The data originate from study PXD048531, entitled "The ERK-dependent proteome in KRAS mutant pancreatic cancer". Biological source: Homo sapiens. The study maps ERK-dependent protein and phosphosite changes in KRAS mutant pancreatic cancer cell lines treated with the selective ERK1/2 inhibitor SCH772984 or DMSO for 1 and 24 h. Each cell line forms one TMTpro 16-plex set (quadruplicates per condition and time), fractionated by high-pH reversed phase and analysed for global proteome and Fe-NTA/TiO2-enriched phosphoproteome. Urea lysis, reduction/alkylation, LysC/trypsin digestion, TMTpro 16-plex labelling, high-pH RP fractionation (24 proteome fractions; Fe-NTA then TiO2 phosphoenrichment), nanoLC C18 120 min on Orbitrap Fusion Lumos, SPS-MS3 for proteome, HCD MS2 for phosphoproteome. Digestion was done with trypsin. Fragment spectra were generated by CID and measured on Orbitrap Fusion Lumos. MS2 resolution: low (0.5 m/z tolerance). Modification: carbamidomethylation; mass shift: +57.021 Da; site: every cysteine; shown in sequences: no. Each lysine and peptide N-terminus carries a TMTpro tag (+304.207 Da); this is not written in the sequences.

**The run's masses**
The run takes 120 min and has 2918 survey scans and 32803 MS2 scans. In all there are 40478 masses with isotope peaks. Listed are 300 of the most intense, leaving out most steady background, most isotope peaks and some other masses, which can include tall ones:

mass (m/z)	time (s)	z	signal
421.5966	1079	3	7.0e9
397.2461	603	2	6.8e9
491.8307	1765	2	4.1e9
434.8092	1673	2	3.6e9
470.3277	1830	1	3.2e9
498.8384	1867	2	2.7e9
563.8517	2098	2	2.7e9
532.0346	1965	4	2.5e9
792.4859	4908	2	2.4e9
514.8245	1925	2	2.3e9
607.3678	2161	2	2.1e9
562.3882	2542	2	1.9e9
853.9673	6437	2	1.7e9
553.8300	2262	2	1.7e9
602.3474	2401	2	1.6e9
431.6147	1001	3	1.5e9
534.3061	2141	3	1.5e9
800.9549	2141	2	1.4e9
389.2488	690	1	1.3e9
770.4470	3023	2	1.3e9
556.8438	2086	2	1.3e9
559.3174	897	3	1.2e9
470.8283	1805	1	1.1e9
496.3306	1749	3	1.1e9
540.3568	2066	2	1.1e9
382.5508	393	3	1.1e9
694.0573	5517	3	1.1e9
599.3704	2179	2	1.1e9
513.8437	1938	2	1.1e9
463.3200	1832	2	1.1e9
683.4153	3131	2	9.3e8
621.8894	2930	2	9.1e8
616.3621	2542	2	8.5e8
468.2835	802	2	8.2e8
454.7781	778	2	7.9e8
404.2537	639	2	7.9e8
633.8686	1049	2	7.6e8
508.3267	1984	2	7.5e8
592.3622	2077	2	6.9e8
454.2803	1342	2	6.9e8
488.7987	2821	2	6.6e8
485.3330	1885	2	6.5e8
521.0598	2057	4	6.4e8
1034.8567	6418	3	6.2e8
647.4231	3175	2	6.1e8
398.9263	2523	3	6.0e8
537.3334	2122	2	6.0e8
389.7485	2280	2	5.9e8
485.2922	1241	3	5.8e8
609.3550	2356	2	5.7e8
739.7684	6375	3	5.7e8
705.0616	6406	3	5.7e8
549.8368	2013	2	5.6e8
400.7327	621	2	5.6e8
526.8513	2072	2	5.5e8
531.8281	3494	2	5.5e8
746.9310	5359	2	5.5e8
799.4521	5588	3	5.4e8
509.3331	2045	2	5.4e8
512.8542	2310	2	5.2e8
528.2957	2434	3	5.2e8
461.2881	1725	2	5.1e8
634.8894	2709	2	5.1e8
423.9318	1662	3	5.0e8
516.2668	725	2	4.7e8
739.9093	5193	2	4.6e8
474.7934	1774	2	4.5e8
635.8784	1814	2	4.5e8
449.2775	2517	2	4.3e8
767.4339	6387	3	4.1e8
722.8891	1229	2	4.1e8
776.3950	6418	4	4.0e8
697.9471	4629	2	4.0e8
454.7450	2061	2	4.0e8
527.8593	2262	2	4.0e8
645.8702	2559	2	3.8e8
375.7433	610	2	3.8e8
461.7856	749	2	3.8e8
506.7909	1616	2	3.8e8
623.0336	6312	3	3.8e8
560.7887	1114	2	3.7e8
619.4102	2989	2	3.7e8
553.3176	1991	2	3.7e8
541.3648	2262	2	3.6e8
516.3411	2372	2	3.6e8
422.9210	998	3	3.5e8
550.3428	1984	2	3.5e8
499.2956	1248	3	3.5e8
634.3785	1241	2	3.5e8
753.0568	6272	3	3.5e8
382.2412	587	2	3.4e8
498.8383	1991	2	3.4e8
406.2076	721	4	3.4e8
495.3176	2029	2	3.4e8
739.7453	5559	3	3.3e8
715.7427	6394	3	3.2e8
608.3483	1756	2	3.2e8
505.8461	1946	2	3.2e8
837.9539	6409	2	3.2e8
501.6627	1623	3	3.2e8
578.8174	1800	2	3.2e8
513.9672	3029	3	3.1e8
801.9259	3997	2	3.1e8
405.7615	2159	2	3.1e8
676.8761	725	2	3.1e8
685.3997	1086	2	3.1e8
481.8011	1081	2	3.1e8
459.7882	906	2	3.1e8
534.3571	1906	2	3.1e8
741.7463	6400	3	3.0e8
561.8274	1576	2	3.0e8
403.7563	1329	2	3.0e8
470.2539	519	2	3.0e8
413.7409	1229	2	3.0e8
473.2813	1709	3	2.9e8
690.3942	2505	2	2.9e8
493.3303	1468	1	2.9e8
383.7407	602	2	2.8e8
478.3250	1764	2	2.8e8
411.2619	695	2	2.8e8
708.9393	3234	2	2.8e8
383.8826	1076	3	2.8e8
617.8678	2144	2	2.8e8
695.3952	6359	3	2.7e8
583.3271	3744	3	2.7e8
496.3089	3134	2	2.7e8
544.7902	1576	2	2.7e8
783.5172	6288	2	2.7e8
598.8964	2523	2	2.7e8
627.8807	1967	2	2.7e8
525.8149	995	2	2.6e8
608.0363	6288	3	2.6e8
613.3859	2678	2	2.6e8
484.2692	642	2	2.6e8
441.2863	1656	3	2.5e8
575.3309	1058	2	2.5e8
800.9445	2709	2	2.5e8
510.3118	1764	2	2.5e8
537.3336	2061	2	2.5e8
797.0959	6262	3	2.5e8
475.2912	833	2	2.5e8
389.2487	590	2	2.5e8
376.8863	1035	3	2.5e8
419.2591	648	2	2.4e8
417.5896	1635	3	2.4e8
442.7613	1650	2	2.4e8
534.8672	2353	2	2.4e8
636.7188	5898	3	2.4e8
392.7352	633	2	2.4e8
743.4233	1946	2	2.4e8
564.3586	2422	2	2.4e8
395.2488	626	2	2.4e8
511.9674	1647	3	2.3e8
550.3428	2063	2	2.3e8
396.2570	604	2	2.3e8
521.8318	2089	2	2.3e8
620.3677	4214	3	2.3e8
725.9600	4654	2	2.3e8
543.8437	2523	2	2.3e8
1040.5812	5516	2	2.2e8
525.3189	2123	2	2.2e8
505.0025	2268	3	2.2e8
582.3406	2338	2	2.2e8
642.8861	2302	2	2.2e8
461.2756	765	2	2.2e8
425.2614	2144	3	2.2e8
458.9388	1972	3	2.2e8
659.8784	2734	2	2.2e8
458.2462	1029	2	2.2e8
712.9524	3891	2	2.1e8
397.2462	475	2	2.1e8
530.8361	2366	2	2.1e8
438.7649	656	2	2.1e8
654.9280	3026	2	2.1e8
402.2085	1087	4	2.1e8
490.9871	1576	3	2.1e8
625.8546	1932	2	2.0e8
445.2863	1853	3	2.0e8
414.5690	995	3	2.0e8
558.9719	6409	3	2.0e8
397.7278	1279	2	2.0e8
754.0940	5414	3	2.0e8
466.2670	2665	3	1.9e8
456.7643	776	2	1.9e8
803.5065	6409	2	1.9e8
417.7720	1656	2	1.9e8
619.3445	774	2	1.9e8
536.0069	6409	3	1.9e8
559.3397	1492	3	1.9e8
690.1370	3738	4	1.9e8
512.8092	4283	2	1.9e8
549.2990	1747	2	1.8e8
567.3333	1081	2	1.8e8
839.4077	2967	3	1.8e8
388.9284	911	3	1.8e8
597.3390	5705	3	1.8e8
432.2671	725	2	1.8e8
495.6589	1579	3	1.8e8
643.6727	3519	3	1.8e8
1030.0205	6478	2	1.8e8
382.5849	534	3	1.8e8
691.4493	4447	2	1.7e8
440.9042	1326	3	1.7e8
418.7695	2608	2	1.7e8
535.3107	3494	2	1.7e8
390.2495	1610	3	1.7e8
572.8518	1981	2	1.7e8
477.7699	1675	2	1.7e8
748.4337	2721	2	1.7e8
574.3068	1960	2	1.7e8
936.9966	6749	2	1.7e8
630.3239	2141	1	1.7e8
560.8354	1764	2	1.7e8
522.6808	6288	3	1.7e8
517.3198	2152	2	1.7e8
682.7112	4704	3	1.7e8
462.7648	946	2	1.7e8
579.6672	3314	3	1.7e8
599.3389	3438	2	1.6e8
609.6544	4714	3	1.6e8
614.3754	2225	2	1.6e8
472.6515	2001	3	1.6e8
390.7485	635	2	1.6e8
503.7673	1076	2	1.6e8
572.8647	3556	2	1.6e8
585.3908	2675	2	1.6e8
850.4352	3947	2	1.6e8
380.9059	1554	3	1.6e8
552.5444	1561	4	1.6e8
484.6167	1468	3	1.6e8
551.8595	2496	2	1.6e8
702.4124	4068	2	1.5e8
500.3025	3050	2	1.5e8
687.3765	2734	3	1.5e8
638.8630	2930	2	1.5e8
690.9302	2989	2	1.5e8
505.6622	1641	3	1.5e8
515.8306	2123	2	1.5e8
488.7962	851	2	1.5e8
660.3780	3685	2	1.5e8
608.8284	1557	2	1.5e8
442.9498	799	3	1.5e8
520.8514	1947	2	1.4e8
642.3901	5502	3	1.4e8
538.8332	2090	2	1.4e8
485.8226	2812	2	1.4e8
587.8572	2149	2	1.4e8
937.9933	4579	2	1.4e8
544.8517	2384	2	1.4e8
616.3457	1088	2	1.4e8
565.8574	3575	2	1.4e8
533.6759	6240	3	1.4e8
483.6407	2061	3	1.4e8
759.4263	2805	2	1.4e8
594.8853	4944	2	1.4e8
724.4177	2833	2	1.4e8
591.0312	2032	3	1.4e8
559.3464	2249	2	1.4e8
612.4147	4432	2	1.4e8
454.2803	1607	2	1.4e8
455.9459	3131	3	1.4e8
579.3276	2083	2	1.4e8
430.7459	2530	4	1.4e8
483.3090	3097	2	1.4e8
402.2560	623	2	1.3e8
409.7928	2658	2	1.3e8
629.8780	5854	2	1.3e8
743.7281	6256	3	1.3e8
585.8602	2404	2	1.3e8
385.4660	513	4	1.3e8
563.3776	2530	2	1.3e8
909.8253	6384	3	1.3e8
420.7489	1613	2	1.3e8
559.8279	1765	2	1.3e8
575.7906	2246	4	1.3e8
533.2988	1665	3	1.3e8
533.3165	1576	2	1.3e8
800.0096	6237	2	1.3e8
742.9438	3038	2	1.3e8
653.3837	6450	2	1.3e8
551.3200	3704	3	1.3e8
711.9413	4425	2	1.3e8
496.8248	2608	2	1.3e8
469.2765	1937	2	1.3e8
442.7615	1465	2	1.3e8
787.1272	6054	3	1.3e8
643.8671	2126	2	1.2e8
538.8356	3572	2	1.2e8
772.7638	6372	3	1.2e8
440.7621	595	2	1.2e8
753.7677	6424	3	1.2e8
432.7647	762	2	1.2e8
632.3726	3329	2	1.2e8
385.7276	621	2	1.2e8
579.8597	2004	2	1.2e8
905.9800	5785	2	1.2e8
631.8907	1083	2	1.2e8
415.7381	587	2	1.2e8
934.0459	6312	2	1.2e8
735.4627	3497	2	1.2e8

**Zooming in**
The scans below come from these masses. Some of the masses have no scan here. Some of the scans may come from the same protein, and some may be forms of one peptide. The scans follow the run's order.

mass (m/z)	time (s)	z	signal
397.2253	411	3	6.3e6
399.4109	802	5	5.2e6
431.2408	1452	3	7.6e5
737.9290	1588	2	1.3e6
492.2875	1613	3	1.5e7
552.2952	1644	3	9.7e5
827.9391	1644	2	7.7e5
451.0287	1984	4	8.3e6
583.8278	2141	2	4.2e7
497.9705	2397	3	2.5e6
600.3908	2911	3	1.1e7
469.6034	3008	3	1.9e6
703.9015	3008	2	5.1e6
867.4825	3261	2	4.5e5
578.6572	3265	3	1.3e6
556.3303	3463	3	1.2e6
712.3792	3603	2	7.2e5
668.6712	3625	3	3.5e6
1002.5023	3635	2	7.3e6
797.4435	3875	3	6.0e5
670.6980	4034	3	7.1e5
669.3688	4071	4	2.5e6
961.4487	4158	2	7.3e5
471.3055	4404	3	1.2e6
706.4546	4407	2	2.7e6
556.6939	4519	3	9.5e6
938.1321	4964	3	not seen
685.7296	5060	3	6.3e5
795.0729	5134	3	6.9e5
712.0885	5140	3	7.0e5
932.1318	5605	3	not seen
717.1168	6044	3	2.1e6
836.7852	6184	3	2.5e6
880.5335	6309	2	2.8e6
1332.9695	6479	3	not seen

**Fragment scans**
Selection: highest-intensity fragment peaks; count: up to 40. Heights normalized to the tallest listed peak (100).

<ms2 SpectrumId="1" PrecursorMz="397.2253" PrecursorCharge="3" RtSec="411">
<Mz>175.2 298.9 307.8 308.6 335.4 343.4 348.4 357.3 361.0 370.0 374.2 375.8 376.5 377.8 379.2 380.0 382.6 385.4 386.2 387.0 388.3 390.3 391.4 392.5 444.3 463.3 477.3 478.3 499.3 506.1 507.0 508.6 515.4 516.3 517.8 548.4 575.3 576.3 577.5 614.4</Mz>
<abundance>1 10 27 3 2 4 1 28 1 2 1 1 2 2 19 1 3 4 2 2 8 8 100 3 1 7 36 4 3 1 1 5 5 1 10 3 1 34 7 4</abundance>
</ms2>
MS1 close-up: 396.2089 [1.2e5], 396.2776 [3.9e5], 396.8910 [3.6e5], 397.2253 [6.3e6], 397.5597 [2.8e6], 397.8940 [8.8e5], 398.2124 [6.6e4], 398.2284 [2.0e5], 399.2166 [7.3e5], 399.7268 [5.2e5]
Explained peaks:
- 390.3: y3 +SQR
- 477.3: y4 +S
- 614.4: y5 +H
- 307.8: y5^2+
- 463.3: b2 +TG
- 576.3: b3 +I
- 357.3: b4^2+ +H
- 298.9: y5-18^2+
- 499.3: b7-18^2+
- 548.4: a3
- 391.4: precursor-18^3+
- 478.3: y4 13C
- 577.5: b3 13C
Call: TGIHSSQR
Estimated confidence: near certain, 99%
Source protein: Histone-lysine N-methyltransferase 2A (KMT2A, Q03164)

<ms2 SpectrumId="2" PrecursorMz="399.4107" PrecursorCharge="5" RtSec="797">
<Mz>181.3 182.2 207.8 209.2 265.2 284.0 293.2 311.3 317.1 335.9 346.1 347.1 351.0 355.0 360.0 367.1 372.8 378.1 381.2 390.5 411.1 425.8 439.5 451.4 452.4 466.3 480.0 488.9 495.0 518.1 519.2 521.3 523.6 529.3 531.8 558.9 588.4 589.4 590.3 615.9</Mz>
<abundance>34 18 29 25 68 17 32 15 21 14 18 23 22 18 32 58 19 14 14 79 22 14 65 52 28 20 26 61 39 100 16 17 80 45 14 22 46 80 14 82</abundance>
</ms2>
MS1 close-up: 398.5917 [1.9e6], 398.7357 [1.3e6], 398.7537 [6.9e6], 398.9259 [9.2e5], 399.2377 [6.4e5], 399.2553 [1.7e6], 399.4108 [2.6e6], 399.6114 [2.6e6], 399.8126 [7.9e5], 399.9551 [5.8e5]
Explained peaks:
- 529.3: y4
- 466.3: y8^2+
- 311.3: y8^3+
- 495.0: y9^2+ +G
- 523.6: y10^2+ +G
- 558.9: y11^2+ +A
- 518.1: y15^3+
- 439.5: b5^2+
- 531.8: b8^2+ +AGG
- 615.9: b10^2+ +PA
Call: HAQVHAGGPAPHPCPR
Estimated confidence: very likely, 95%
Source protein: Zinc finger protein 579 (ZNF579, Q8NAF0)

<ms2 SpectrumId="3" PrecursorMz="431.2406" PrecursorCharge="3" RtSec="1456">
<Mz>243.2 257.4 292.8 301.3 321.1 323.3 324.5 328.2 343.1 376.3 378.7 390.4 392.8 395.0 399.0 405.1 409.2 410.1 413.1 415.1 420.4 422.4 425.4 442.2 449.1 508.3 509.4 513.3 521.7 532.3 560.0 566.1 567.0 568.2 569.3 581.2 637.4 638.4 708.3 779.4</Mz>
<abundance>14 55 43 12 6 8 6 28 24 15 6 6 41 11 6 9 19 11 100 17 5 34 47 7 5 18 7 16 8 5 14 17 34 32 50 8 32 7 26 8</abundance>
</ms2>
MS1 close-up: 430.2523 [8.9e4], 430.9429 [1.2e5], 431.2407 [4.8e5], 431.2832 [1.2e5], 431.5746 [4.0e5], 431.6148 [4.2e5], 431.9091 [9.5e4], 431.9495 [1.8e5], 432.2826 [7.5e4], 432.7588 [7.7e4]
Explained peaks:
- 409.2: y3 +SFR
- 508.3: y4 +V
- 637.4: y5 +E
- 708.3: y6 +A
- 779.4: y7 +A
- 390.4: y7^2+
- 376.3: b1 +A
- 513.3: b2 +H
- 257.4: b2^2+
- 292.8: b3^2+ +A
- 328.2: b4^2+ +A
- 392.8: b5^2+ +E
- 442.2: b6^2+ +V
- 425.4: precursor-18^3+
- 509.4: y4 13C
- 638.4: y5 13C
Call: AHAAEVSFR
Estimated confidence: near certain, 99%
Source protein: Protein TASOR 2 (TASOR2, Q5VWN6)

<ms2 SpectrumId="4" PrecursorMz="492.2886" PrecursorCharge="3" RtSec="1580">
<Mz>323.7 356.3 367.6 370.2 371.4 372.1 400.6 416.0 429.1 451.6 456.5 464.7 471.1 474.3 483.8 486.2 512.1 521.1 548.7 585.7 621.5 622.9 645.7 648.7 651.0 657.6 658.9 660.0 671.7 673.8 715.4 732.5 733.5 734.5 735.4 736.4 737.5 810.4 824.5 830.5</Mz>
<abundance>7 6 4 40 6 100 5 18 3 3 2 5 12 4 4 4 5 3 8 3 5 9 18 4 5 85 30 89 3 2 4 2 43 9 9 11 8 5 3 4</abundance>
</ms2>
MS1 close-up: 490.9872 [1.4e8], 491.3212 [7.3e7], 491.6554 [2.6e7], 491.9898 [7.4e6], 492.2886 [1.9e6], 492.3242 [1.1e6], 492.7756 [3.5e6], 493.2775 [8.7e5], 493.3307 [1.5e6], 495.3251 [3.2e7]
Explained peaks:
- 451.6: y1 +K
- 645.7: y3 +PP
- 372.1: y4^2+ +P
- 400.6: y5^2+ +G
- 429.1: y6^2+ +G
- 733.5: b5
- 367.6: b5^2+
- 830.5: b6 +P
- 416.0: b6^2+
- 734.5: b5 13C
Call: GEQGGPPPK
Estimated confidence: very likely, 95%
Source protein: Translation initiation factor eIF2B subunit delta (EIF2B4, Q9UI10)

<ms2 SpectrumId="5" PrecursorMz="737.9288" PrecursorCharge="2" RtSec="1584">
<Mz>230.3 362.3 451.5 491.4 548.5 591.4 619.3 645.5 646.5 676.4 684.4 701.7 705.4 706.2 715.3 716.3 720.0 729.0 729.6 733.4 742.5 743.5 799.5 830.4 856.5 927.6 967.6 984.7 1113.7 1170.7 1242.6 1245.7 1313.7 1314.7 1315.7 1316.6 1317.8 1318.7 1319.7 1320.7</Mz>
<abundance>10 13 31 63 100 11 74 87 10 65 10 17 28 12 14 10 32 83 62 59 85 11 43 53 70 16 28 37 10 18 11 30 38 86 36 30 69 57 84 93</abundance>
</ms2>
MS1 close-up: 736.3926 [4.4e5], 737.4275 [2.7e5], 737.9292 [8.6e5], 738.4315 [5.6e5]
The same neutral mass as scan 4, at another charge and at about the same time. Shared peaks include that scan's b5, b6, y1 and y3.
Explained peaks:
- 451.5: y1 +K
- 548.5: y2 +P
- 645.5: y3 +P
- 742.5: y4 +P
- 799.5: y5 +G
- 856.5: y6 +G
- 984.7: y7 +Q
- 1113.7: y8 +E
- 362.3: b1 +G
- 491.4: b2 +E
- 619.3: b3 +Q
- 676.4: b4 +G
- 733.4: b5 +G
- 830.4: b6 +P
- 927.6: b7 +P
- 967.6: y7-17
- 715.3: b5-18
- 591.4: a3
- 705.4: a5
- 729.0: precursor-18^2+
- 646.5: y3 13C
- 743.5: y4 13C
Call: GEQGGPPPK
Estimated confidence: near certain, 99%
Source protein: Translation initiation factor eIF2B subunit delta (EIF2B4, Q9UI10)

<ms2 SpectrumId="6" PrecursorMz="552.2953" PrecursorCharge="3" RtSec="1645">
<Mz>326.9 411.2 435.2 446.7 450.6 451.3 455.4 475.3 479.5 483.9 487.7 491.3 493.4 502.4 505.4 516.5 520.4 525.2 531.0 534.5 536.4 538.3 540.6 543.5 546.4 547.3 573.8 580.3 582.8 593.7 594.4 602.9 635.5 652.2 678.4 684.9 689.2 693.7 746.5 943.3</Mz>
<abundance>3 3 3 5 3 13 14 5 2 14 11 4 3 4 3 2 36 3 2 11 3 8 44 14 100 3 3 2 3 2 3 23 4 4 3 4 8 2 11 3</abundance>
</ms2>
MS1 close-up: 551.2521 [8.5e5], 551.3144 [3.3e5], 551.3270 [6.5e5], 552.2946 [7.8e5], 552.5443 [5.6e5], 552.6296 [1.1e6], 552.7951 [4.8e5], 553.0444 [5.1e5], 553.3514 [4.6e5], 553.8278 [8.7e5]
Explained peaks:
- 451.3: y1 +K
- 538.3: y2 +S
- 455.4: y5^2+ +PCN
- 483.9: y6^2+ +G
- 534.5: y7^2+ +T
- 582.8: y8^2+ +P
- 491.3: b2 +GE
- 689.2: b4 +PT
- 746.5: b5 +G
- 502.4: b7^2+ +PC
- 602.9: b9^2+ +NS
- 520.4: y2-18
- 635.5: y3-17
- 546.4: precursor-18^3+
Call: GEPTGPCNSK
Estimated confidence: near certain, 99%
Source protein: Junctional cadherin 5-associated protein (JCAD, Q9P266)

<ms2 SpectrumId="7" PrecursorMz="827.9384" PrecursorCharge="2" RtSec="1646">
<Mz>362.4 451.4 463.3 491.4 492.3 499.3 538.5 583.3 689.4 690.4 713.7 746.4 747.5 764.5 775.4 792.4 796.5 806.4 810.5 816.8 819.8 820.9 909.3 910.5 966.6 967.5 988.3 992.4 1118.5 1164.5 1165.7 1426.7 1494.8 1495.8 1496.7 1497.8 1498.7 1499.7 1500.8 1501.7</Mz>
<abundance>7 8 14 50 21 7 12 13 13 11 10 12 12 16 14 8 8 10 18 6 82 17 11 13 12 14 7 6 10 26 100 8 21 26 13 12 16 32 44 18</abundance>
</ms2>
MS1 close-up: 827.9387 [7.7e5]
Same neutral mass as scan 6, in a different charge state and at about the same time. Recurring here: scan 6's b2, b4, b5, y1 and y2.
Explained peaks:
- 451.4: y1 +K
- 538.5: y2 +S
- 909.3: y5 +PCN
- 966.6: y6 +G
- 1164.5: y8 +PT
- 362.4: b1 +G
- 491.4: b2 +E
- 689.4: b4 +PT
- 746.4: b5 +G
- 463.3: a2
- 819.8: precursor-17^2+
- 492.3: b2 13C
Call: GEPTGPCNSK
Estimated confidence: near certain, 99%
Source protein: Junctional cadherin 5-associated protein (JCAD, Q9P266)

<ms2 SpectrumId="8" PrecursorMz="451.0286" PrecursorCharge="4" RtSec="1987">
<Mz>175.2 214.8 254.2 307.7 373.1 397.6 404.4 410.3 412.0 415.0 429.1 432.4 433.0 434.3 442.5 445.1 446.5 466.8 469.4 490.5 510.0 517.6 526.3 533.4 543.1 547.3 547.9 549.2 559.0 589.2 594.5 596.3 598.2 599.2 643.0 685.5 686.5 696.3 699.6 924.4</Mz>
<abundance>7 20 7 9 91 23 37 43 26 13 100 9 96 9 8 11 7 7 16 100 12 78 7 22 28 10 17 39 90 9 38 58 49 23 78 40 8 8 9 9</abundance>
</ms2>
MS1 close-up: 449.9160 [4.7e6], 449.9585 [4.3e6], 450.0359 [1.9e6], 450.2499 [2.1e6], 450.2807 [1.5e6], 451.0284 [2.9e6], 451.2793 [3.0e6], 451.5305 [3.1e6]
Explained peaks:
- 175.2: y1 +R
- 397.6: y4^2+ +SKV
- 433.0: y5^2+ +A
- 490.5: y6^2+ +D
- 559.0: y7^2+ +H
- 373.1: y7^3+
- 594.5: y8^2+ +A
- 643.0: y9^2+ +P
- 429.1: y9^3+
- 699.6: y10^2+ +L
- 466.8: y10^3+
- 404.4: b1 +V
- 517.6: b2 +L
- 685.5: b4 +PA
- 412.0: b5^2+ +H
- 469.4: b6^2+ +D
- 543.1: b10^3+
- 446.5: precursor-18^4+
- 686.5: b4 13C
Call: VLPAHDASKVR
Estimated confidence: near certain, 99%
Source protein: Filamin-C (FLNC, Q14315)

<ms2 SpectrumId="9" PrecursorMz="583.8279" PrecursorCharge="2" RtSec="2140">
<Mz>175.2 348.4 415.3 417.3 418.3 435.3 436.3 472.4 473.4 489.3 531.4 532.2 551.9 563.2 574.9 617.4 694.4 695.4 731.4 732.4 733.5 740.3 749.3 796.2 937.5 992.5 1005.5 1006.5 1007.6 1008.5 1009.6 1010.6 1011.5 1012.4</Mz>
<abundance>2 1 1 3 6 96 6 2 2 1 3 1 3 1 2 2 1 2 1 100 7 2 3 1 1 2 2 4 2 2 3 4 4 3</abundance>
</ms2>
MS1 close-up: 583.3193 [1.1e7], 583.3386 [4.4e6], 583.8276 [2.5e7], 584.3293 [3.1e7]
Explained peaks:
- 435.3: y3 +PYR
- 749.3: y6 +AQD
- 418.3: b1 +L
- 732.4: b4 +AQD
- 992.5: b6 +PY
- 417.3: y3-18
- 436.3: y3 13C
- 733.5: b4 13C
Call: LAQDPYR
Estimated confidence: near certain, 98%
Source protein: Protein SON (SON, P18583)

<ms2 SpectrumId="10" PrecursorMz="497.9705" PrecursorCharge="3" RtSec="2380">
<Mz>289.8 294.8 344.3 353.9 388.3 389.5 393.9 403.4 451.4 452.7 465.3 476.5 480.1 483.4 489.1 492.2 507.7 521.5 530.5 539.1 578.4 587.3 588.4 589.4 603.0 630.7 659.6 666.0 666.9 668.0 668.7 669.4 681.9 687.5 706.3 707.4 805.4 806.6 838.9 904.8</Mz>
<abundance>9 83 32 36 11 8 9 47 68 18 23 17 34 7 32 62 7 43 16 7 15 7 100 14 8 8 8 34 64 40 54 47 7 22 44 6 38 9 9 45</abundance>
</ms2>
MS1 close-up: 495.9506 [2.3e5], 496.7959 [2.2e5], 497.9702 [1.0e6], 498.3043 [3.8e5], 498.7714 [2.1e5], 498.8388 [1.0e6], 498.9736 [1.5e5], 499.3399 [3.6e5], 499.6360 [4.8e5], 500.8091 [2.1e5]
Explained peaks:
- 451.4: y1 +K
- 588.4: y2 +H
- 294.8: y2^2+
- 687.5: y3 +V
- 344.3: y3^2+
- 393.9: y4^2+ +V
- 465.3: b1 +C
- 578.4: b2 +I
- 289.8: b2^2+
- 706.3: b3 +Q
- 805.4: b4 +V
- 403.4: b4^2+
- 452.7: b5^2+ +V
- 521.5: b6^2+ +H
- 669.4: y3-18
- 492.2: precursor-18^3+
- 589.4: y2 13C
- 707.4: b3 13C
- 806.6: b4 13C
Call: CIQVVHK
Estimated confidence: near certain, 99%
Source protein: Armadillo-like helical domain-containing protein 3 (ARMH3, Q5T2E6)

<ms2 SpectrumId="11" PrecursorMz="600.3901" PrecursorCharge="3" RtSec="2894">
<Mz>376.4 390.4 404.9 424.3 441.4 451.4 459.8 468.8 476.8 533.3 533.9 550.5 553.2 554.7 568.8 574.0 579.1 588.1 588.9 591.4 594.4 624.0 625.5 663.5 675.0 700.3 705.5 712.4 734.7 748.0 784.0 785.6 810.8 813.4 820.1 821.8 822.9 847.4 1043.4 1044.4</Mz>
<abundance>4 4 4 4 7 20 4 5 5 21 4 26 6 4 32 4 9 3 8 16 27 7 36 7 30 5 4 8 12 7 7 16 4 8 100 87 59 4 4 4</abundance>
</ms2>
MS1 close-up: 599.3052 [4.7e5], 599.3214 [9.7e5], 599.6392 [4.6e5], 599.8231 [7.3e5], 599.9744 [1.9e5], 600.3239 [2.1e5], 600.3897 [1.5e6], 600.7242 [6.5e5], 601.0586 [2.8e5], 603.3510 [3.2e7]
Explained peaks:
- 451.4: y1 +K
- 550.5: y2 +V
- 663.5: y3 +L
- 734.7: y4 +A
- 712.4: y7^2+ +KQE
- 376.4: b1 +A
- 404.9: b2^2+ +K
- 568.8: b5^2+ +QEA
- 625.5: b6^2+ +L
- 675.0: b7^2+ +V
- 533.3: b4^2+ or y2-17
- 594.4: precursor-18^3+
Call: AKQEALVK
Estimated confidence: near certain, 99%
Source protein: Protein FAM50A (FAM50A, Q14320)

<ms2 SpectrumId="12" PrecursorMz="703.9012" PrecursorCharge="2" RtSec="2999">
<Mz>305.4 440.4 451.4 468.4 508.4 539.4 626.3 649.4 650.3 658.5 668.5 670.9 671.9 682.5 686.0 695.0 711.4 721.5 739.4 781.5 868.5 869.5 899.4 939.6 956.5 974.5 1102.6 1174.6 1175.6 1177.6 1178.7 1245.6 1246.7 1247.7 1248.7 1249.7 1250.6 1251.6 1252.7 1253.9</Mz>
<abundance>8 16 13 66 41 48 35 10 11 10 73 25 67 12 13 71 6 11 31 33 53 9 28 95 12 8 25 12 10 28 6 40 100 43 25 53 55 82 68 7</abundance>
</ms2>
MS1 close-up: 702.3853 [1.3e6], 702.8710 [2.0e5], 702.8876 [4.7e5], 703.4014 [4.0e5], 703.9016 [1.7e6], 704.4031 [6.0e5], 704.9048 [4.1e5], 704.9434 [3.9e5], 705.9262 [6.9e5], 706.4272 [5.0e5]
Explained peaks:
- 451.4: y1 +K
- 508.4: y2 +G
- 668.5: y3 +C
- 781.5: y4 +L
- 868.5: y5 +S
- 939.6: y6 +A
- 468.4: b1 +Y
- 539.4: b2 +A
- 626.3: b3 +S
- 739.4: b4 +L
- 899.4: b5 +C
- 956.5: b6 +G
- 721.5: b4-18
- 440.4: a1
- 711.4: a4
- 695.0: precursor-18^2+
- 869.5: y5 13C
Call: YASLCGK
Estimated confidence: near certain, 99%
Source protein: Serine/threonine-protein kinase mTOR (MTOR, P42345)

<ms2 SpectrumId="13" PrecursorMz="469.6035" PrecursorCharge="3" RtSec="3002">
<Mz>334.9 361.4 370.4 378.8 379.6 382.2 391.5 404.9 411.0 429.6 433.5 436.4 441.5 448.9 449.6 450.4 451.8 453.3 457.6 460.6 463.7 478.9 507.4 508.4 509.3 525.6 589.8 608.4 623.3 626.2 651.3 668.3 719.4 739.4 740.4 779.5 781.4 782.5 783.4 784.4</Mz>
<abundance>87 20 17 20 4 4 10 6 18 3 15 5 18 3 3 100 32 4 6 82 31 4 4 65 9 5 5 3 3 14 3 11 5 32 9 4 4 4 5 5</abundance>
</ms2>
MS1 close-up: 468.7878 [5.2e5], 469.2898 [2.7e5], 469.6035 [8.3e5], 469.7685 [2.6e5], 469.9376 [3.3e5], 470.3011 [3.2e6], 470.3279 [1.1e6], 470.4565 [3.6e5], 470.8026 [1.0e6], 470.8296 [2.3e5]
The same neutral mass as scan 12, at another charge and at about the same time. Recurring here: scan 12's b3, b4, y2, y3 and y4.
Explained peaks:
- 508.4: y2 +GK
- 668.3: y3 +C
- 334.9: y3^2+
- 781.4: y4 +L
- 391.5: y4^2+
- 626.2: b3 +YAS
- 739.4: b4 +L
- 370.4: b4^2+
- 450.4: b5^2+ +C
- 478.9: b6^2+ +G
- 651.3: y3-17
- 361.4: b4-18^2+
- 441.5: b5-18^2+
- 463.7: precursor-18^3+
- 509.3: y2 13C
- 740.4: b4 13C
Call: YASLCGK
Estimated confidence: very likely, 90%
Source protein: Serine/threonine-protein kinase mTOR (MTOR, P42345)

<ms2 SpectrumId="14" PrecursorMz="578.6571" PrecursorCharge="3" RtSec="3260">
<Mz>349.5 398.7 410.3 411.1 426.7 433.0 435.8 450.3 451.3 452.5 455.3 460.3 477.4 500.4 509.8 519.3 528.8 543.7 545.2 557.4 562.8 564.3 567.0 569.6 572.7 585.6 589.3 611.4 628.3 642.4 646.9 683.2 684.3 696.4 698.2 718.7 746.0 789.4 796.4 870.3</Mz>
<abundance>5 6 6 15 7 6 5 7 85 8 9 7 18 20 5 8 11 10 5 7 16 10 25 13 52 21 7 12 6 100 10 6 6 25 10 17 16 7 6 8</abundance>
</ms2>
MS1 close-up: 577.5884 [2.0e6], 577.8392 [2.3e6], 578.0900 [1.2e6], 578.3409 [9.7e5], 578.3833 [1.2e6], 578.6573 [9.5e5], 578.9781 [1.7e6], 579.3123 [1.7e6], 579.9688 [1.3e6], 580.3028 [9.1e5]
Explained peaks:
- 451.3: y1 +K
- 564.3: y2 +I
- 870.3: b5
- 435.8: b5^2+
- 500.4: b6^2+ +E
- 528.8: b7^2+ +G
- 585.6: b8^2+ +N
- 642.4: b9^2+ +I
- 426.7: b5-18^2+
- 572.7: precursor-18^3+
- 452.5: y1 13C
Call: SYESVEGNIK
Estimated confidence: very likely, 90%
Source protein: Nuclear receptor corepressor 1 (NCOR1, O75376)

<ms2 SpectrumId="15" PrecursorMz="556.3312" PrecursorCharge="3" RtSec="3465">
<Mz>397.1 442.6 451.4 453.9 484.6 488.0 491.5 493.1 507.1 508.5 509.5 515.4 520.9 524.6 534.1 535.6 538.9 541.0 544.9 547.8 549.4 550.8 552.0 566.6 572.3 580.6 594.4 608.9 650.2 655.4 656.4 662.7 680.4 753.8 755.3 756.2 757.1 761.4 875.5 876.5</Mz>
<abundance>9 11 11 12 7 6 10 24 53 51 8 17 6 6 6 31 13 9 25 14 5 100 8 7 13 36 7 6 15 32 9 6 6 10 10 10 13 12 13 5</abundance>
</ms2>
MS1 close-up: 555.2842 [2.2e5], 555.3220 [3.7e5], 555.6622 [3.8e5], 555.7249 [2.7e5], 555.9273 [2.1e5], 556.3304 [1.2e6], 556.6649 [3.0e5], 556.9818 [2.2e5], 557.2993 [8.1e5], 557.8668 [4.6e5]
Explained peaks:
- 451.4: y1 +K
- 508.5: y2 +G
- 655.4: y3 +F
- 397.1: y4^2+ +H
- 453.9: y5^2+ +N
- 761.4: b4
- 875.5: b5 +N
- 507.1: b6^2+ +H
- 580.6: b7^2+ +F
- 608.9: b8^2+ +G
- 509.5: y2 13C
- 656.4: y3 13C
- 876.5: b5 13C
Call: TILENHFGK
Estimated confidence: toss-up, 60%
Source protein: Germinal-center associated nuclear protein (MCM3AP, O60318), if the peptide is right

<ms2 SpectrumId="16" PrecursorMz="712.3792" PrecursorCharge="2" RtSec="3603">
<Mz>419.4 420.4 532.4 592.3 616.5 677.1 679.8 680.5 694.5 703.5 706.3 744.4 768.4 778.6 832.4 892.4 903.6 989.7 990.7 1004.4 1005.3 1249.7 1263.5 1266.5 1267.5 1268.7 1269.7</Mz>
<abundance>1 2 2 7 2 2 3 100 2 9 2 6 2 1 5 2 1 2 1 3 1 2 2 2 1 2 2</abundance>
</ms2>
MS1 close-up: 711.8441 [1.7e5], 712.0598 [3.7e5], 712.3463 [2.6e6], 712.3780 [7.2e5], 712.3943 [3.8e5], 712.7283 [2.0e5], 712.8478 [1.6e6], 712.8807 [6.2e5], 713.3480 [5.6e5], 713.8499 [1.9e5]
Explained peaks:
- 680.5: y5
- 744.4: b4
- 1249.7: b8
- 703.5: precursor-18^2+
Call: NIPDYLNDR
Estimated confidence: very likely, 90%
Source protein: Germinal-center associated nuclear protein (MCM3AP, O60318)

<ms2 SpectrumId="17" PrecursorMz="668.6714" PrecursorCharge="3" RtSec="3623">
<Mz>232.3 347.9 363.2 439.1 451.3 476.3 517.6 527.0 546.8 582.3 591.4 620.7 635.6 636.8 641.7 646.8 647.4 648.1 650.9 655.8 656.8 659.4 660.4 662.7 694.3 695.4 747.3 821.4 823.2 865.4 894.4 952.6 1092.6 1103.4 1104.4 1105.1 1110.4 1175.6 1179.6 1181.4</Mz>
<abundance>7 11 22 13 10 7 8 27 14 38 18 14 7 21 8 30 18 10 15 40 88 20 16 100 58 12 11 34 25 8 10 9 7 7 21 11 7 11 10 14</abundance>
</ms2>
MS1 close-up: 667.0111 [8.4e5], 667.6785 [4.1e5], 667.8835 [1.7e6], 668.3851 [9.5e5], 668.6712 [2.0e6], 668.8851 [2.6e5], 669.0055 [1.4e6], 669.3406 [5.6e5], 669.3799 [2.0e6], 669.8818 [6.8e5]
Explained peaks:
- 363.2: y3 +STR
- 694.3: y6 +PAY
- 347.9: y6^2+
- 823.2: y7 +E
- 952.6: y8 +E
- 1110.4: y10 +GT
- 747.3: b4
- 894.4: b5 +F
- 476.3: b6^2+ +G
- 527.0: b7^2+ +T
- 1181.4: b8 +E
- 591.4: b8^2+
- 655.8: b9^2+ +E
- 821.4: b12^2+ +PAY
- 865.4: b13^2+ +S
- 1092.6: y10-18
- 546.8: y10-18^2+
- 582.3: b8-18^2+
- 646.8: b9-18^2+
- 662.7: precursor-18^3+
- 695.4: y6 13C
Call: NLQSFGTEEPAYSTR
Estimated confidence: near certain, 99%
Source protein: Histone acetyltransferase KAT7 (KAT7, O95251)

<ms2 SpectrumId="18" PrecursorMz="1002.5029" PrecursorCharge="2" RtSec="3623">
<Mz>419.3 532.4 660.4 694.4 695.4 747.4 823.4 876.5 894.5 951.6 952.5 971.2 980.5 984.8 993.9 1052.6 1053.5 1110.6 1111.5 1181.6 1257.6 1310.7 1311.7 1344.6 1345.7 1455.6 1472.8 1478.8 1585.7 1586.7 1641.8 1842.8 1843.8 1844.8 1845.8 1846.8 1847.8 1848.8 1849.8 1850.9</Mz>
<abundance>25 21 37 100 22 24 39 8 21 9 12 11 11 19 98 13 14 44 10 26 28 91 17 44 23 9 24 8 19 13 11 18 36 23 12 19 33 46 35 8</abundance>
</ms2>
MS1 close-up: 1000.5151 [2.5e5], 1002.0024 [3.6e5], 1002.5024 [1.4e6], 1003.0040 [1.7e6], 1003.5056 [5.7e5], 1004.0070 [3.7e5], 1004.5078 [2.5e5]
The same neutral mass as scan 17, in a different charge state and at about the same time. Recurring here: scan 17's b4, b5, b8, y6, y7, y8 and y10.
Explained peaks:
- 694.4: y6
- 823.4: y7 +E
- 952.5: y8 +E
- 1053.5: y9 +T
- 1110.6: y10 +G
- 1257.6: y11 +F
- 1344.6: y12 +S
- 1472.8: y13 +Q
- 1585.7: y14 +L
- 419.3: b1 +N
- 532.4: b2 +L
- 660.4: b3 +Q
- 747.4: b4 +S
- 894.5: b5 +F
- 951.6: b6 +G
- 1052.6: b7 +T
- 1181.6: b8 +E
- 1310.7: b9 +E
- 1478.8: b11 +PA
- 1641.8: b12 +Y
- 1455.6: y13-17
- 876.5: b5-18
- 993.9: precursor-18^2+
- 695.4: y6 13C
- 1111.5: y10 13C
- 1311.7: b9 13C
- 1345.7: y12 13C
- 1586.7: y14 13C
Call: NLQSFGTEEPAYSTR
Estimated confidence: near certain, 99%
Source protein: Histone acetyltransferase KAT7 (KAT7, O95251)

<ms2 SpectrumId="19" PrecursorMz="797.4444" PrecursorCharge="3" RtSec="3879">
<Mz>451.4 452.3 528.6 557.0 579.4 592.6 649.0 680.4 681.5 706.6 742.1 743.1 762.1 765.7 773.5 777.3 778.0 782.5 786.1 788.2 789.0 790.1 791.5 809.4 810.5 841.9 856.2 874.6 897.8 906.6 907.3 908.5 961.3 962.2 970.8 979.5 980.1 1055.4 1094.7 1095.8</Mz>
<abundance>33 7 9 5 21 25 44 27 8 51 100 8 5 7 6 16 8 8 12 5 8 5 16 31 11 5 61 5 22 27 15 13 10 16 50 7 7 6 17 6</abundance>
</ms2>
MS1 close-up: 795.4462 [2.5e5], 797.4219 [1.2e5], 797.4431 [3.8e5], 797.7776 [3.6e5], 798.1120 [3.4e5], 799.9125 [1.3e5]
Explained peaks:
- 451.4: y1 +K
- 579.4: y2 +Q
- 680.4: y3 +T
- 809.4: y4 +E
- 979.5: y6 +AV
- 1094.7: y7 +D
- 528.6: b8^2+
- 557.0: b9^2+ +G
- 592.6: b10^2+ +A
- 649.0: b11^2+ +I
- 706.6: b12^2+ +D
- 742.1: b13^2+ +A
- 856.2: b15^2+ +VE
- 906.6: b16^2+ +T
- 970.8: b17^2+ +Q
- 782.5: b14-18^2+
- 897.8: b16-18^2+
- 452.3: y1 13C
- 681.5: y3 13C
- 810.5: y4 13C
- 1095.8: y7 13C
Call: VAHGALSDGAIDAVETQK
Estimated confidence: near certain, 99%
Source protein: Germinal-center associated nuclear protein (MCM3AP, O60318)

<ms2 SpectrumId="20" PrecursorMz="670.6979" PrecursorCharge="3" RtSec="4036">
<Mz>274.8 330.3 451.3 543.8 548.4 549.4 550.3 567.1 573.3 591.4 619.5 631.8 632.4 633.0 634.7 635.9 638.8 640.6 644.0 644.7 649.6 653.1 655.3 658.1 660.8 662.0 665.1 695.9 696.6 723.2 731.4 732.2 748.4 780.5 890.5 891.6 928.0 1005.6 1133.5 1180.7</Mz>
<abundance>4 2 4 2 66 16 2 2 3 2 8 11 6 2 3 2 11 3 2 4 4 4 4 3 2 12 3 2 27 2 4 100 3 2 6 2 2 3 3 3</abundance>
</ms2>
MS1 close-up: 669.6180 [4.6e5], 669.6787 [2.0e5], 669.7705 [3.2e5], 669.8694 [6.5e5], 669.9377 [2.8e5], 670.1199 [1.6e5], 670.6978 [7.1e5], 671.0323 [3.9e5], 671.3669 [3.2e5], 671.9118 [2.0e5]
Explained peaks:
- 451.3: y1 +K
- 548.4: y2 +P
- 274.8: y2^2+
- 619.5: y3 +A
- 748.4: y4 +E
- 591.4: b3 +SAQ
- 890.5: b5 +WL
- 1133.5: b7 +DQ
- 631.8: b8^2+ +E
- 696.6: b9^2+ +E
- 732.2: b10^2+ +A
- 780.5: b11^2+ +P
- 731.4: y4-17
- 573.3: b3-18
- 549.4: y2 13C
- 891.6: b5 13C
Call: SAQWLDQEEAPK
Estimated confidence: near certain, 99%
Source protein: Histone-lysine N-methyltransferase SETMAR (SETMAR, Q53H47)

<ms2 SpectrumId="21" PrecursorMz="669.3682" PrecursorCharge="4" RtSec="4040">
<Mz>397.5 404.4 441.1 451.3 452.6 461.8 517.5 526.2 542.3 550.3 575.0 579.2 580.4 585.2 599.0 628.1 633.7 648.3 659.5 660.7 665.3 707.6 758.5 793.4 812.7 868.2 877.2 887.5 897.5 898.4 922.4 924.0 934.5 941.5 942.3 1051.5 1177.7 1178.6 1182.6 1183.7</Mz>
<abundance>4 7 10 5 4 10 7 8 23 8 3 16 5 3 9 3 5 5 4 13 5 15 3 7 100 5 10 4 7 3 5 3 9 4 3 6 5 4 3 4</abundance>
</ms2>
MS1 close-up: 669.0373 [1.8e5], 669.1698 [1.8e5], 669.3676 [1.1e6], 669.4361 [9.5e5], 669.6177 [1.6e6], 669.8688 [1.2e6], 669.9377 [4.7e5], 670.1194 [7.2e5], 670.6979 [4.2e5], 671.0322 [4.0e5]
Explained peaks:
- 707.6: y12^2+
- 812.7: y14^2+ +PL
- 542.3: y14^3+
- 877.2: y15^2+ +E
- 941.5: y16^2+ +E
- 550.3: b3 +SSA
- 793.4: b5 +DQ
- 922.4: b6 +E
- 461.8: b6^2+
- 1051.5: b7 +E
- 579.2: y15-18^3+
- 451.3: a2
- 526.2: y9^2+ or b7^2+
Call: SSADQEEPLPHELRPLPVLSR
Estimated confidence: very likely, 90%
Source protein: Germinal-center associated nuclear protein (MCM3AP, O60318)

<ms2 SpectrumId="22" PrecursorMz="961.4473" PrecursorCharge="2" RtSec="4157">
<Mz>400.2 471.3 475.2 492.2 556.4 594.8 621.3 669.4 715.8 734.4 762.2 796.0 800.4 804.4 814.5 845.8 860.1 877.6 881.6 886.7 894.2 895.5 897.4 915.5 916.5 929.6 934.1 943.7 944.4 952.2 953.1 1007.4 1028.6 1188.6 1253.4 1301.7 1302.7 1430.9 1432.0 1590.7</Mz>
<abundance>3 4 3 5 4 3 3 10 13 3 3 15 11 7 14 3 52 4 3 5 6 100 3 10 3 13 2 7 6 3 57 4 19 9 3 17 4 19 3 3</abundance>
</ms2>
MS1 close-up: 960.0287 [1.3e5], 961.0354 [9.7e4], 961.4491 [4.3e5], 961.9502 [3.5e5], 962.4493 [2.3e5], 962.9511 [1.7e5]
Explained peaks:
- 492.2: y4
- 621.3: y5 +E
- 734.4: y6 +I
- 894.2: y7 +C
- 1007.4: y8 +L
- 1253.4: y10 +MD
- 556.4: b2 +NH
- 669.4: b3 +I
- 800.4: b4 +M
- 915.5: b5 +D
- 1028.6: b6 +L
- 1188.6: b7 +C
- 594.8: b7^2+
- 1301.7: b8 +I
- 1430.9: b9 +E
- 715.8: b9^2+
- 1590.7: b10 +C
- 796.0: b10^2+
- 860.1: b11^2+ +Q
- 895.5: b12^2+ +A
- 475.2: y4-17
- 897.4: b5-18
- 916.5: b5 13C
- 1302.7: b8 13C
- 1432.0: b9 13C
Call: NHIMDLCIECQAN
Estimated confidence: near certain, 99%
Source protein: E3 ubiquitin-protein ligase RBX1 (RBX1, P62877)

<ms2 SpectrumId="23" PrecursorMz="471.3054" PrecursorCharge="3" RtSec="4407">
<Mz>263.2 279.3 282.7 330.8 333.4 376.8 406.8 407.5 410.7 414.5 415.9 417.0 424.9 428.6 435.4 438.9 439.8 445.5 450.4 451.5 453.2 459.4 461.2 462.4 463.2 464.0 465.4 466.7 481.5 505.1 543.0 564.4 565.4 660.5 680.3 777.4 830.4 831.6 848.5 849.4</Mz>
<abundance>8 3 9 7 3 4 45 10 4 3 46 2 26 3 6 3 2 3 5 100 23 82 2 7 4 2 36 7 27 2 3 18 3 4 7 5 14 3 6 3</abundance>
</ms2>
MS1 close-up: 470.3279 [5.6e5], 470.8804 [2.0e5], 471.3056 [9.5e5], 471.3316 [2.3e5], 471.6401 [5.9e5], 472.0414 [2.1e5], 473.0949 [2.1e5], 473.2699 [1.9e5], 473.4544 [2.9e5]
Explained peaks:
- 451.5: y1 +K
- 564.4: y2 +L
- 282.7: y2^2+
- 376.8: y4^2+ +ST
- 660.5: b3 +ILE
- 848.5: b5 +ST
- 424.9: b5^2+
- 481.5: b6^2+ +L
- 830.4: b5-18
- 415.9: b5-18^2+
- 465.4: precursor-18^3+
- 565.4: y2 13C
- 831.6: b5-18 13C
- 849.4: b5 13C
Call: ILESTLK
Estimated confidence: very likely, 90%
Source protein: Vitamin D-binding protein (GC, Q3MHN5, Bos taurus), a common contaminant

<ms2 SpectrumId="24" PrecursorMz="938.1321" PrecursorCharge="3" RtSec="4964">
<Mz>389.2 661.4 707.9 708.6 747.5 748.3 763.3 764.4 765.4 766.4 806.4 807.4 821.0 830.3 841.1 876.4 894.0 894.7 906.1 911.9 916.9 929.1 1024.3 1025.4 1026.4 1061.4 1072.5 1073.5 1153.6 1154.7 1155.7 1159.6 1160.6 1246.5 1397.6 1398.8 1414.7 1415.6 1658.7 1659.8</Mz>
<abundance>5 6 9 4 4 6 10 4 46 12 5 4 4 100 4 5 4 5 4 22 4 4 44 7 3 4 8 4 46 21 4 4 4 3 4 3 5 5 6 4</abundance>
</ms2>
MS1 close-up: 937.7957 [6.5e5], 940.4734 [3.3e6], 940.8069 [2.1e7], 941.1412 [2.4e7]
Explained peaks: none made
Call: no confident match

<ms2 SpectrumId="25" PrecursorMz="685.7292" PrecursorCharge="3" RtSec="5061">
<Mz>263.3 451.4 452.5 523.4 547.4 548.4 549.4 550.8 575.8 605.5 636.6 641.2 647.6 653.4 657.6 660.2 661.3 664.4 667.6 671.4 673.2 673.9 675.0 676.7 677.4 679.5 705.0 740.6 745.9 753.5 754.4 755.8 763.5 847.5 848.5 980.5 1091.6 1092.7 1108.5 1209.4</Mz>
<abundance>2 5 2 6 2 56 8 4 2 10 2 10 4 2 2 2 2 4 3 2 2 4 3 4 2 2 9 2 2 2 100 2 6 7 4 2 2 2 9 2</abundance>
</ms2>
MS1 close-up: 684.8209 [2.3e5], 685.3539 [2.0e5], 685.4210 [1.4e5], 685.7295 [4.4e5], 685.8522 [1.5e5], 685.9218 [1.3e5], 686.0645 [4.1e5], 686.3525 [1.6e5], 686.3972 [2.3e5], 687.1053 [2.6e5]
Explained peaks:
- 451.4: y1 +K
- 548.4: y2 +P
- 647.6: y3 +V
- 753.5: b4
- 605.5: b8^2+
- 641.2: b9^2+ +A
- 705.0: b10^2+ +Q
- 754.4: b11^2+ +V
- 547.4: b2-18
- 549.4: y2 13C
Call: FLTSDNNIAQVPK
Estimated confidence: near certain, 99%
Source protein: Protein NPAT (NPAT, Q14207)

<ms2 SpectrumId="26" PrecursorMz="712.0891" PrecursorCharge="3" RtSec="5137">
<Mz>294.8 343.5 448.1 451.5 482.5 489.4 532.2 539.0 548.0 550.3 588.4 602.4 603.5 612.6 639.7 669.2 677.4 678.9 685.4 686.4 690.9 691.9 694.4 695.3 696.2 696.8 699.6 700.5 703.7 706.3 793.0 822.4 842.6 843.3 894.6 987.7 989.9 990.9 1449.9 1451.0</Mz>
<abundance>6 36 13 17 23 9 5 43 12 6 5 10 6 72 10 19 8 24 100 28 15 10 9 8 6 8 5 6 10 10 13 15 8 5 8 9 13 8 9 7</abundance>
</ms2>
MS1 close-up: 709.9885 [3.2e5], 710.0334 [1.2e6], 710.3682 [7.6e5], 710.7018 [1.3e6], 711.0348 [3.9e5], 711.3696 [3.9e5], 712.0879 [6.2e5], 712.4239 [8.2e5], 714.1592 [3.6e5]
Explained peaks:
- 451.5: y1 +K
- 588.4: y2 +H
- 294.8: y2^2+
- 685.4: y3 +P
- 343.5: y3^2+
- 532.2: b2 +QV
- 448.1: b5^2+ +YQA
- 548.0: b7^2+ +SL
- 612.6: b8^2+ +E
- 669.2: b9^2+ +L
- 1449.9: b10 +I
- 793.0: y11-18^2+
- 677.4: b3-18
- 482.5: b6-18^2+
- 539.0: b7-18^2+
- 894.6: b5 or y5-17
- 706.3: precursor-18^3+
- 686.4: y3 13C
- 1451.0: b10 13C
Call: QVYQASLELIPHK
Estimated confidence: near certain, 99%
Source protein: Crooked neck-like protein 1 (CRNKL1, Q9BZJ0)

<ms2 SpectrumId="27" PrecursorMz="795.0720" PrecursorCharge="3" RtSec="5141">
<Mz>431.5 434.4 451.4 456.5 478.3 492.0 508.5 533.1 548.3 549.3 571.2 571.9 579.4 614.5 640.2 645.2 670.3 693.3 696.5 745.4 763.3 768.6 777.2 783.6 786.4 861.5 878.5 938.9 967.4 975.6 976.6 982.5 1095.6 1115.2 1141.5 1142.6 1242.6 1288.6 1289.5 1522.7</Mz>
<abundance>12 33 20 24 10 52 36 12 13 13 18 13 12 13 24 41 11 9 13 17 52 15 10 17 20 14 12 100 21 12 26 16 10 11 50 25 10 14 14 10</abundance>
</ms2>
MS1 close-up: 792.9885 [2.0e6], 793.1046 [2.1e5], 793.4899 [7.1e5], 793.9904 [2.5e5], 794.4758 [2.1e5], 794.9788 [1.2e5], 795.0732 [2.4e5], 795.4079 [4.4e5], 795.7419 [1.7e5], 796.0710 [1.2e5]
Explained peaks:
- 533.1: y4
- 670.3: y5 +H
- 1141.5: y9
- 571.2: y9^2+
- 1288.6: y10 +F
- 645.2: y10^2+
- 878.5: y15^2+
- 975.6: y17^2+ +PP
- 434.4: b1 +E
- 456.5: b6^2+
- 982.5: b7 +A
- 1095.6: b8 +I
- 1242.6: b9 +F
- 492.0: y12^3+ or b7^2+
- 1142.6: y9 13C
- 1289.5: y10 13C
Call: EPPPGEAIFPFNIHENDR
Estimated confidence: very likely, 90%
Source protein: Importin-8 (IPO8, O15397)

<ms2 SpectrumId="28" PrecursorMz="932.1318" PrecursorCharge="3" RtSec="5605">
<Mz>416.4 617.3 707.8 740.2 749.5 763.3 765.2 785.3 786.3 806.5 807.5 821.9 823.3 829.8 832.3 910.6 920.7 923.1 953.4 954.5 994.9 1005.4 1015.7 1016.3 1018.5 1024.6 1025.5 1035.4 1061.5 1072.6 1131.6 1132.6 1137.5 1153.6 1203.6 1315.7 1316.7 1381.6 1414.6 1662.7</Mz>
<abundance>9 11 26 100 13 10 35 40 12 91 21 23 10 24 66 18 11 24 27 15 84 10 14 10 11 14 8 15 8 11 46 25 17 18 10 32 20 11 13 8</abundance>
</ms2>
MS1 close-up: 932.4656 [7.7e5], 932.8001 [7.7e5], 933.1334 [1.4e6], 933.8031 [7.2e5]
Explained peaks:
- 416.4: y4
- 617.3: y6 +SN
- 785.3: y8 +PA
- 953.4: y10 +PA
- 1024.6: y11 +A
- 1153.6: y12 +E
- 1381.6: y14 +PM
- 740.2: y15^2+ +P
- 1662.7: y17 +PS
- 832.3: y17^2+
- 994.9: y20^2+ +PDL
- 806.5: b5
- 1018.5: b7 +PD
- 1131.6: b8 +L
- 1315.7: b10 +PS
- 1005.4: b17^2+
- 786.3: y8 13C
- 807.5: b5 13C
- 954.5: y10 13C
- 1025.5: y11 13C
- 1316.7: b10 13C
Call: AAEMVPDLPSPPMEAPAPASNPSGR via the M+1 peak
Estimated confidence: near certain, 99%
Source protein: TOM1-like protein 2 (TOM1L2, Q6ZVM7)

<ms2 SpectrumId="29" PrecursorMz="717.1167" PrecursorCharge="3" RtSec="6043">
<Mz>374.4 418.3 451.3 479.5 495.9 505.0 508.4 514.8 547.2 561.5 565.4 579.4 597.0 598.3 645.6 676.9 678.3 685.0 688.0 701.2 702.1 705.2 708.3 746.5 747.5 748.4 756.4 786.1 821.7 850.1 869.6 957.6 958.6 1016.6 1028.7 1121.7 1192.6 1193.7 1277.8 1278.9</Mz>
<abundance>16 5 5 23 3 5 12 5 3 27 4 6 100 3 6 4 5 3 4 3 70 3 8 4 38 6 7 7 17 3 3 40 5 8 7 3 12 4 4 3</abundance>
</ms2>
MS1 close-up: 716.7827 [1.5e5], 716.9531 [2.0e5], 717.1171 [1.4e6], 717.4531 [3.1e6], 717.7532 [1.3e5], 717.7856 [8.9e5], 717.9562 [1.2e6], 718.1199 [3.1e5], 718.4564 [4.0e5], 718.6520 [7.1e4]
Explained peaks:
- 451.3: y1 +K
- 508.4: y2 +G
- 579.4: y3 +A
- 747.5: y5 +PA
- 374.4: y5^2+
- 957.6: y7 +PL
- 479.5: y7^2+
- 1028.7: y8 +A
- 514.8: y8^2+
- 598.3: b3 +VHG
- 505.0: b7^2+
- 1121.7: b8 +L
- 561.5: b8^2+
- 1192.6: b9 +A
- 597.0: b9^2+
- 645.6: b10^2+ +P
- 702.1: b11^2+ +L
- 786.1: b13^2+ +PA
- 821.7: b14^2+ +A
- 850.1: b15^2+ +G
- 748.4: y5 13C
- 958.6: y7 13C
- 1193.7: b9 13C
Call: VHGPLSLLAPLPAAGK
Estimated confidence: near certain, 99%
Source protein: Zinc finger protein 579 (ZNF579, Q8NAF0)

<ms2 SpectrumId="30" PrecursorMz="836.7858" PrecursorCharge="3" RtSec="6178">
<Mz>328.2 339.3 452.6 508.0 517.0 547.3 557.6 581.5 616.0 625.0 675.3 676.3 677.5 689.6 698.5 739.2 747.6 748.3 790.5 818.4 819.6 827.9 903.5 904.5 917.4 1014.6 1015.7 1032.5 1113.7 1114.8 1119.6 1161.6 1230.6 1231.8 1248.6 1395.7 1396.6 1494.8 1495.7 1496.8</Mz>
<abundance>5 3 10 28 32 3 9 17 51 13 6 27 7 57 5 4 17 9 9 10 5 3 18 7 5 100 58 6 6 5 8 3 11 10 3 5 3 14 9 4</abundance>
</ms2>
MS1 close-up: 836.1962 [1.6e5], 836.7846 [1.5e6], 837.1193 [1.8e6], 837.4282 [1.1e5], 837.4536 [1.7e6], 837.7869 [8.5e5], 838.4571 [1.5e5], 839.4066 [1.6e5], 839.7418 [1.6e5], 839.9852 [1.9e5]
Explained peaks:
- 676.3: y6
- 818.4: y8 +AA
- 1014.6: y10 +PV
- 508.0: y10^2+
- 1113.7: y11 +V
- 557.6: y11^2+
- 547.3: b2 +EI
- 675.3: b3 +Q
- 790.5: b4 +D
- 903.5: b5 +L
- 452.6: b5^2+
- 1032.5: b6 +E
- 517.0: b6^2+
- 1161.6: b7 +E
- 581.5: b7^2+
- 1248.6: b8 +S
- 625.0: b8^2+
- 1395.7: b9 +F
- 698.5: b9^2+
- 1494.8: b10 +V
- 1230.6: b8-18
- 747.6: y7 or b10^2+
- 819.6: y8 13C
- 904.5: b5 13C
- 1015.7: y10 13C
- 1114.8: y11 13C
- 1396.6: b9 13C
- 1495.7: b10 13C
Call: EIQDLEESFVPVAAPLGHPR
Estimated confidence: near certain, 99%
Source protein: Neugrin (NGRN, Q9NPE2)

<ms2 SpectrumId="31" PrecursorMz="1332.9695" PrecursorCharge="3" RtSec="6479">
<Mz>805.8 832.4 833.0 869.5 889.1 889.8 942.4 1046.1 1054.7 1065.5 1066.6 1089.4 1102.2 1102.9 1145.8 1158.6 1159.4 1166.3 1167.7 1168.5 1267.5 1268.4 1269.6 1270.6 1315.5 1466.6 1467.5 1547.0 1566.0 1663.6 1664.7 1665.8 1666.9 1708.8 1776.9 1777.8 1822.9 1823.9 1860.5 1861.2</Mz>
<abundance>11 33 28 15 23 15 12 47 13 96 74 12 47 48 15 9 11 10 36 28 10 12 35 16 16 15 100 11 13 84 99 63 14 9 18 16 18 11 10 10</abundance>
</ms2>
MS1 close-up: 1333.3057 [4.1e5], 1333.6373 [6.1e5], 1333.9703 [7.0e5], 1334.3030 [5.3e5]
Explained peaks:
- 1166.3: y10
- 1267.5: y11 +T
- 1663.6: y15
- 832.4: y15^2+
- 1776.9: y16 +L
- 889.1: y16^2+
- 1466.6: y27^2+
- 869.5: b4
- 1065.5: b6 +PV
- 1054.7: b16^2+
- 1167.7: b18^2+ +LL
- 1102.2: b17-18^2+
- 1158.6: b18-18^2+
- 1708.8: b12 or y31^2+
- 1066.6: b6 13C
- 1664.7: y15 13C
- 1777.8: y16 13C
Call: EFCQPVPACDSILGQTLLPEGLTSDAQCDDSLR
Estimated confidence: toss-up, 60%
Source protein: Alpha-tocopherol transfer protein-like (TTPAL, Q9BTX7), if the peptide is right

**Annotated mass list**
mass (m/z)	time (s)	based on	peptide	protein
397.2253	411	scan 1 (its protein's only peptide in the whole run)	TGIHSSQR	KMT2A (rests on one peptide)
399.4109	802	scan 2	HAQVHAGGPAPHPCPR	ZNF579
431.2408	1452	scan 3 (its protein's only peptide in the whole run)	AHAAEVSFR	TASOR2 (rests on one peptide)
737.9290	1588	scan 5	GEQGGPPPK	EIF2B4
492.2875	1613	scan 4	GEQGGPPPK	EIF2B4
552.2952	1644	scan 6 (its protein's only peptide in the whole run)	GEPTGPCNSK	JCAD (rests on one peptide)
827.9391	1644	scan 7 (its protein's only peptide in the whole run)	GEPTGPCNSK	JCAD (rests on one peptide)
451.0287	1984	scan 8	VLPAHDASKVR	FLNC
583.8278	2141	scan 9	LAQDPYR	SON
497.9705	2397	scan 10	CIQVVHK	ARMH3
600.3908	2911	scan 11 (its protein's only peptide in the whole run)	AKQEALVK	FAM50A (rests on one peptide)
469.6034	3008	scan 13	YASLCGK	MTOR
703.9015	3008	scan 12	YASLCGK	MTOR
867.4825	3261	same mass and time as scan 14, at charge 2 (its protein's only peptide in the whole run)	SYESVEGNIK	NCOR1 (rests on one peptide)
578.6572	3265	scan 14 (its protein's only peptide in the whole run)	SYESVEGNIK	NCOR1 (rests on one peptide)
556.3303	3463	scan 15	TILENHFGK (uncertain)	MCM3AP, if the peptide is right
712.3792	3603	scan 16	NIPDYLNDR	MCM3AP
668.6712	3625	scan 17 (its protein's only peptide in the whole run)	NLQSFGTEEPAYSTR	KAT7 (rests on one peptide)
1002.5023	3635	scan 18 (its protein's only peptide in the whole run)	NLQSFGTEEPAYSTR	KAT7 (rests on one peptide)
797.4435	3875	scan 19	VAHGALSDGAIDAVETQK	MCM3AP
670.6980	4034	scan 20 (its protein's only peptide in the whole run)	SAQWLDQEEAPK	SETMAR (rests on one peptide)
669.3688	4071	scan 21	SSADQEEPLPHELRPLPVLSR	MCM3AP
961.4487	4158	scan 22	NHIMDLCIECQAN	RBX1
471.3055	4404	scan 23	ILESTLK	GC of Bos taurus, a contaminant
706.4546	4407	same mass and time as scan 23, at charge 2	ILESTLK	GC of Bos taurus, a contaminant
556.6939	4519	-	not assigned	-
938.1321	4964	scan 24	not assigned	-
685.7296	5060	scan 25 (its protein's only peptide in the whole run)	FLTSDNNIAQVPK	NPAT (rests on one peptide)
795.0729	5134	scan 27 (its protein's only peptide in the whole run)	EPPPGEAIFPFNIHENDR	IPO8 (rests on one peptide)
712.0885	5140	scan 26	QVYQASLELIPHK	CRNKL1
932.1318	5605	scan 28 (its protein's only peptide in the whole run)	AAEMVPDLPSPPMEAPAPASNPSGR via the M+1 peak	TOM1L2 (rests on one peptide)
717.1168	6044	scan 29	VHGPLSLLAPLPAAGK	ZNF579
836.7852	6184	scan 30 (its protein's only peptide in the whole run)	EIQDLEESFVPVAAPLGHPR	NGRN (rests on one peptide)
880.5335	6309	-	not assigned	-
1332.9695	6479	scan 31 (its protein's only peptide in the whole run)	EFCQPVPACDSILGQTLLPEGLTSDAQCDDSLR (uncertain)	TTPAL, if the peptide is right (rests on one peptide)

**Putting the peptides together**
- Scans 2 and 29: 2 peptides of Zinc finger protein 579 (ZNF579, Q8NAF0). These scans cover residues 319-334 and 430-445 of its 562 residues.
- Scans 16, 19 and 21: 3 peptides of Germinal-center associated nuclear protein (MCM3AP, O60318). These scans cover residues 441-449, 679-699 and 1431-1448 of its 1980 residues. Scan 15 may belong here too.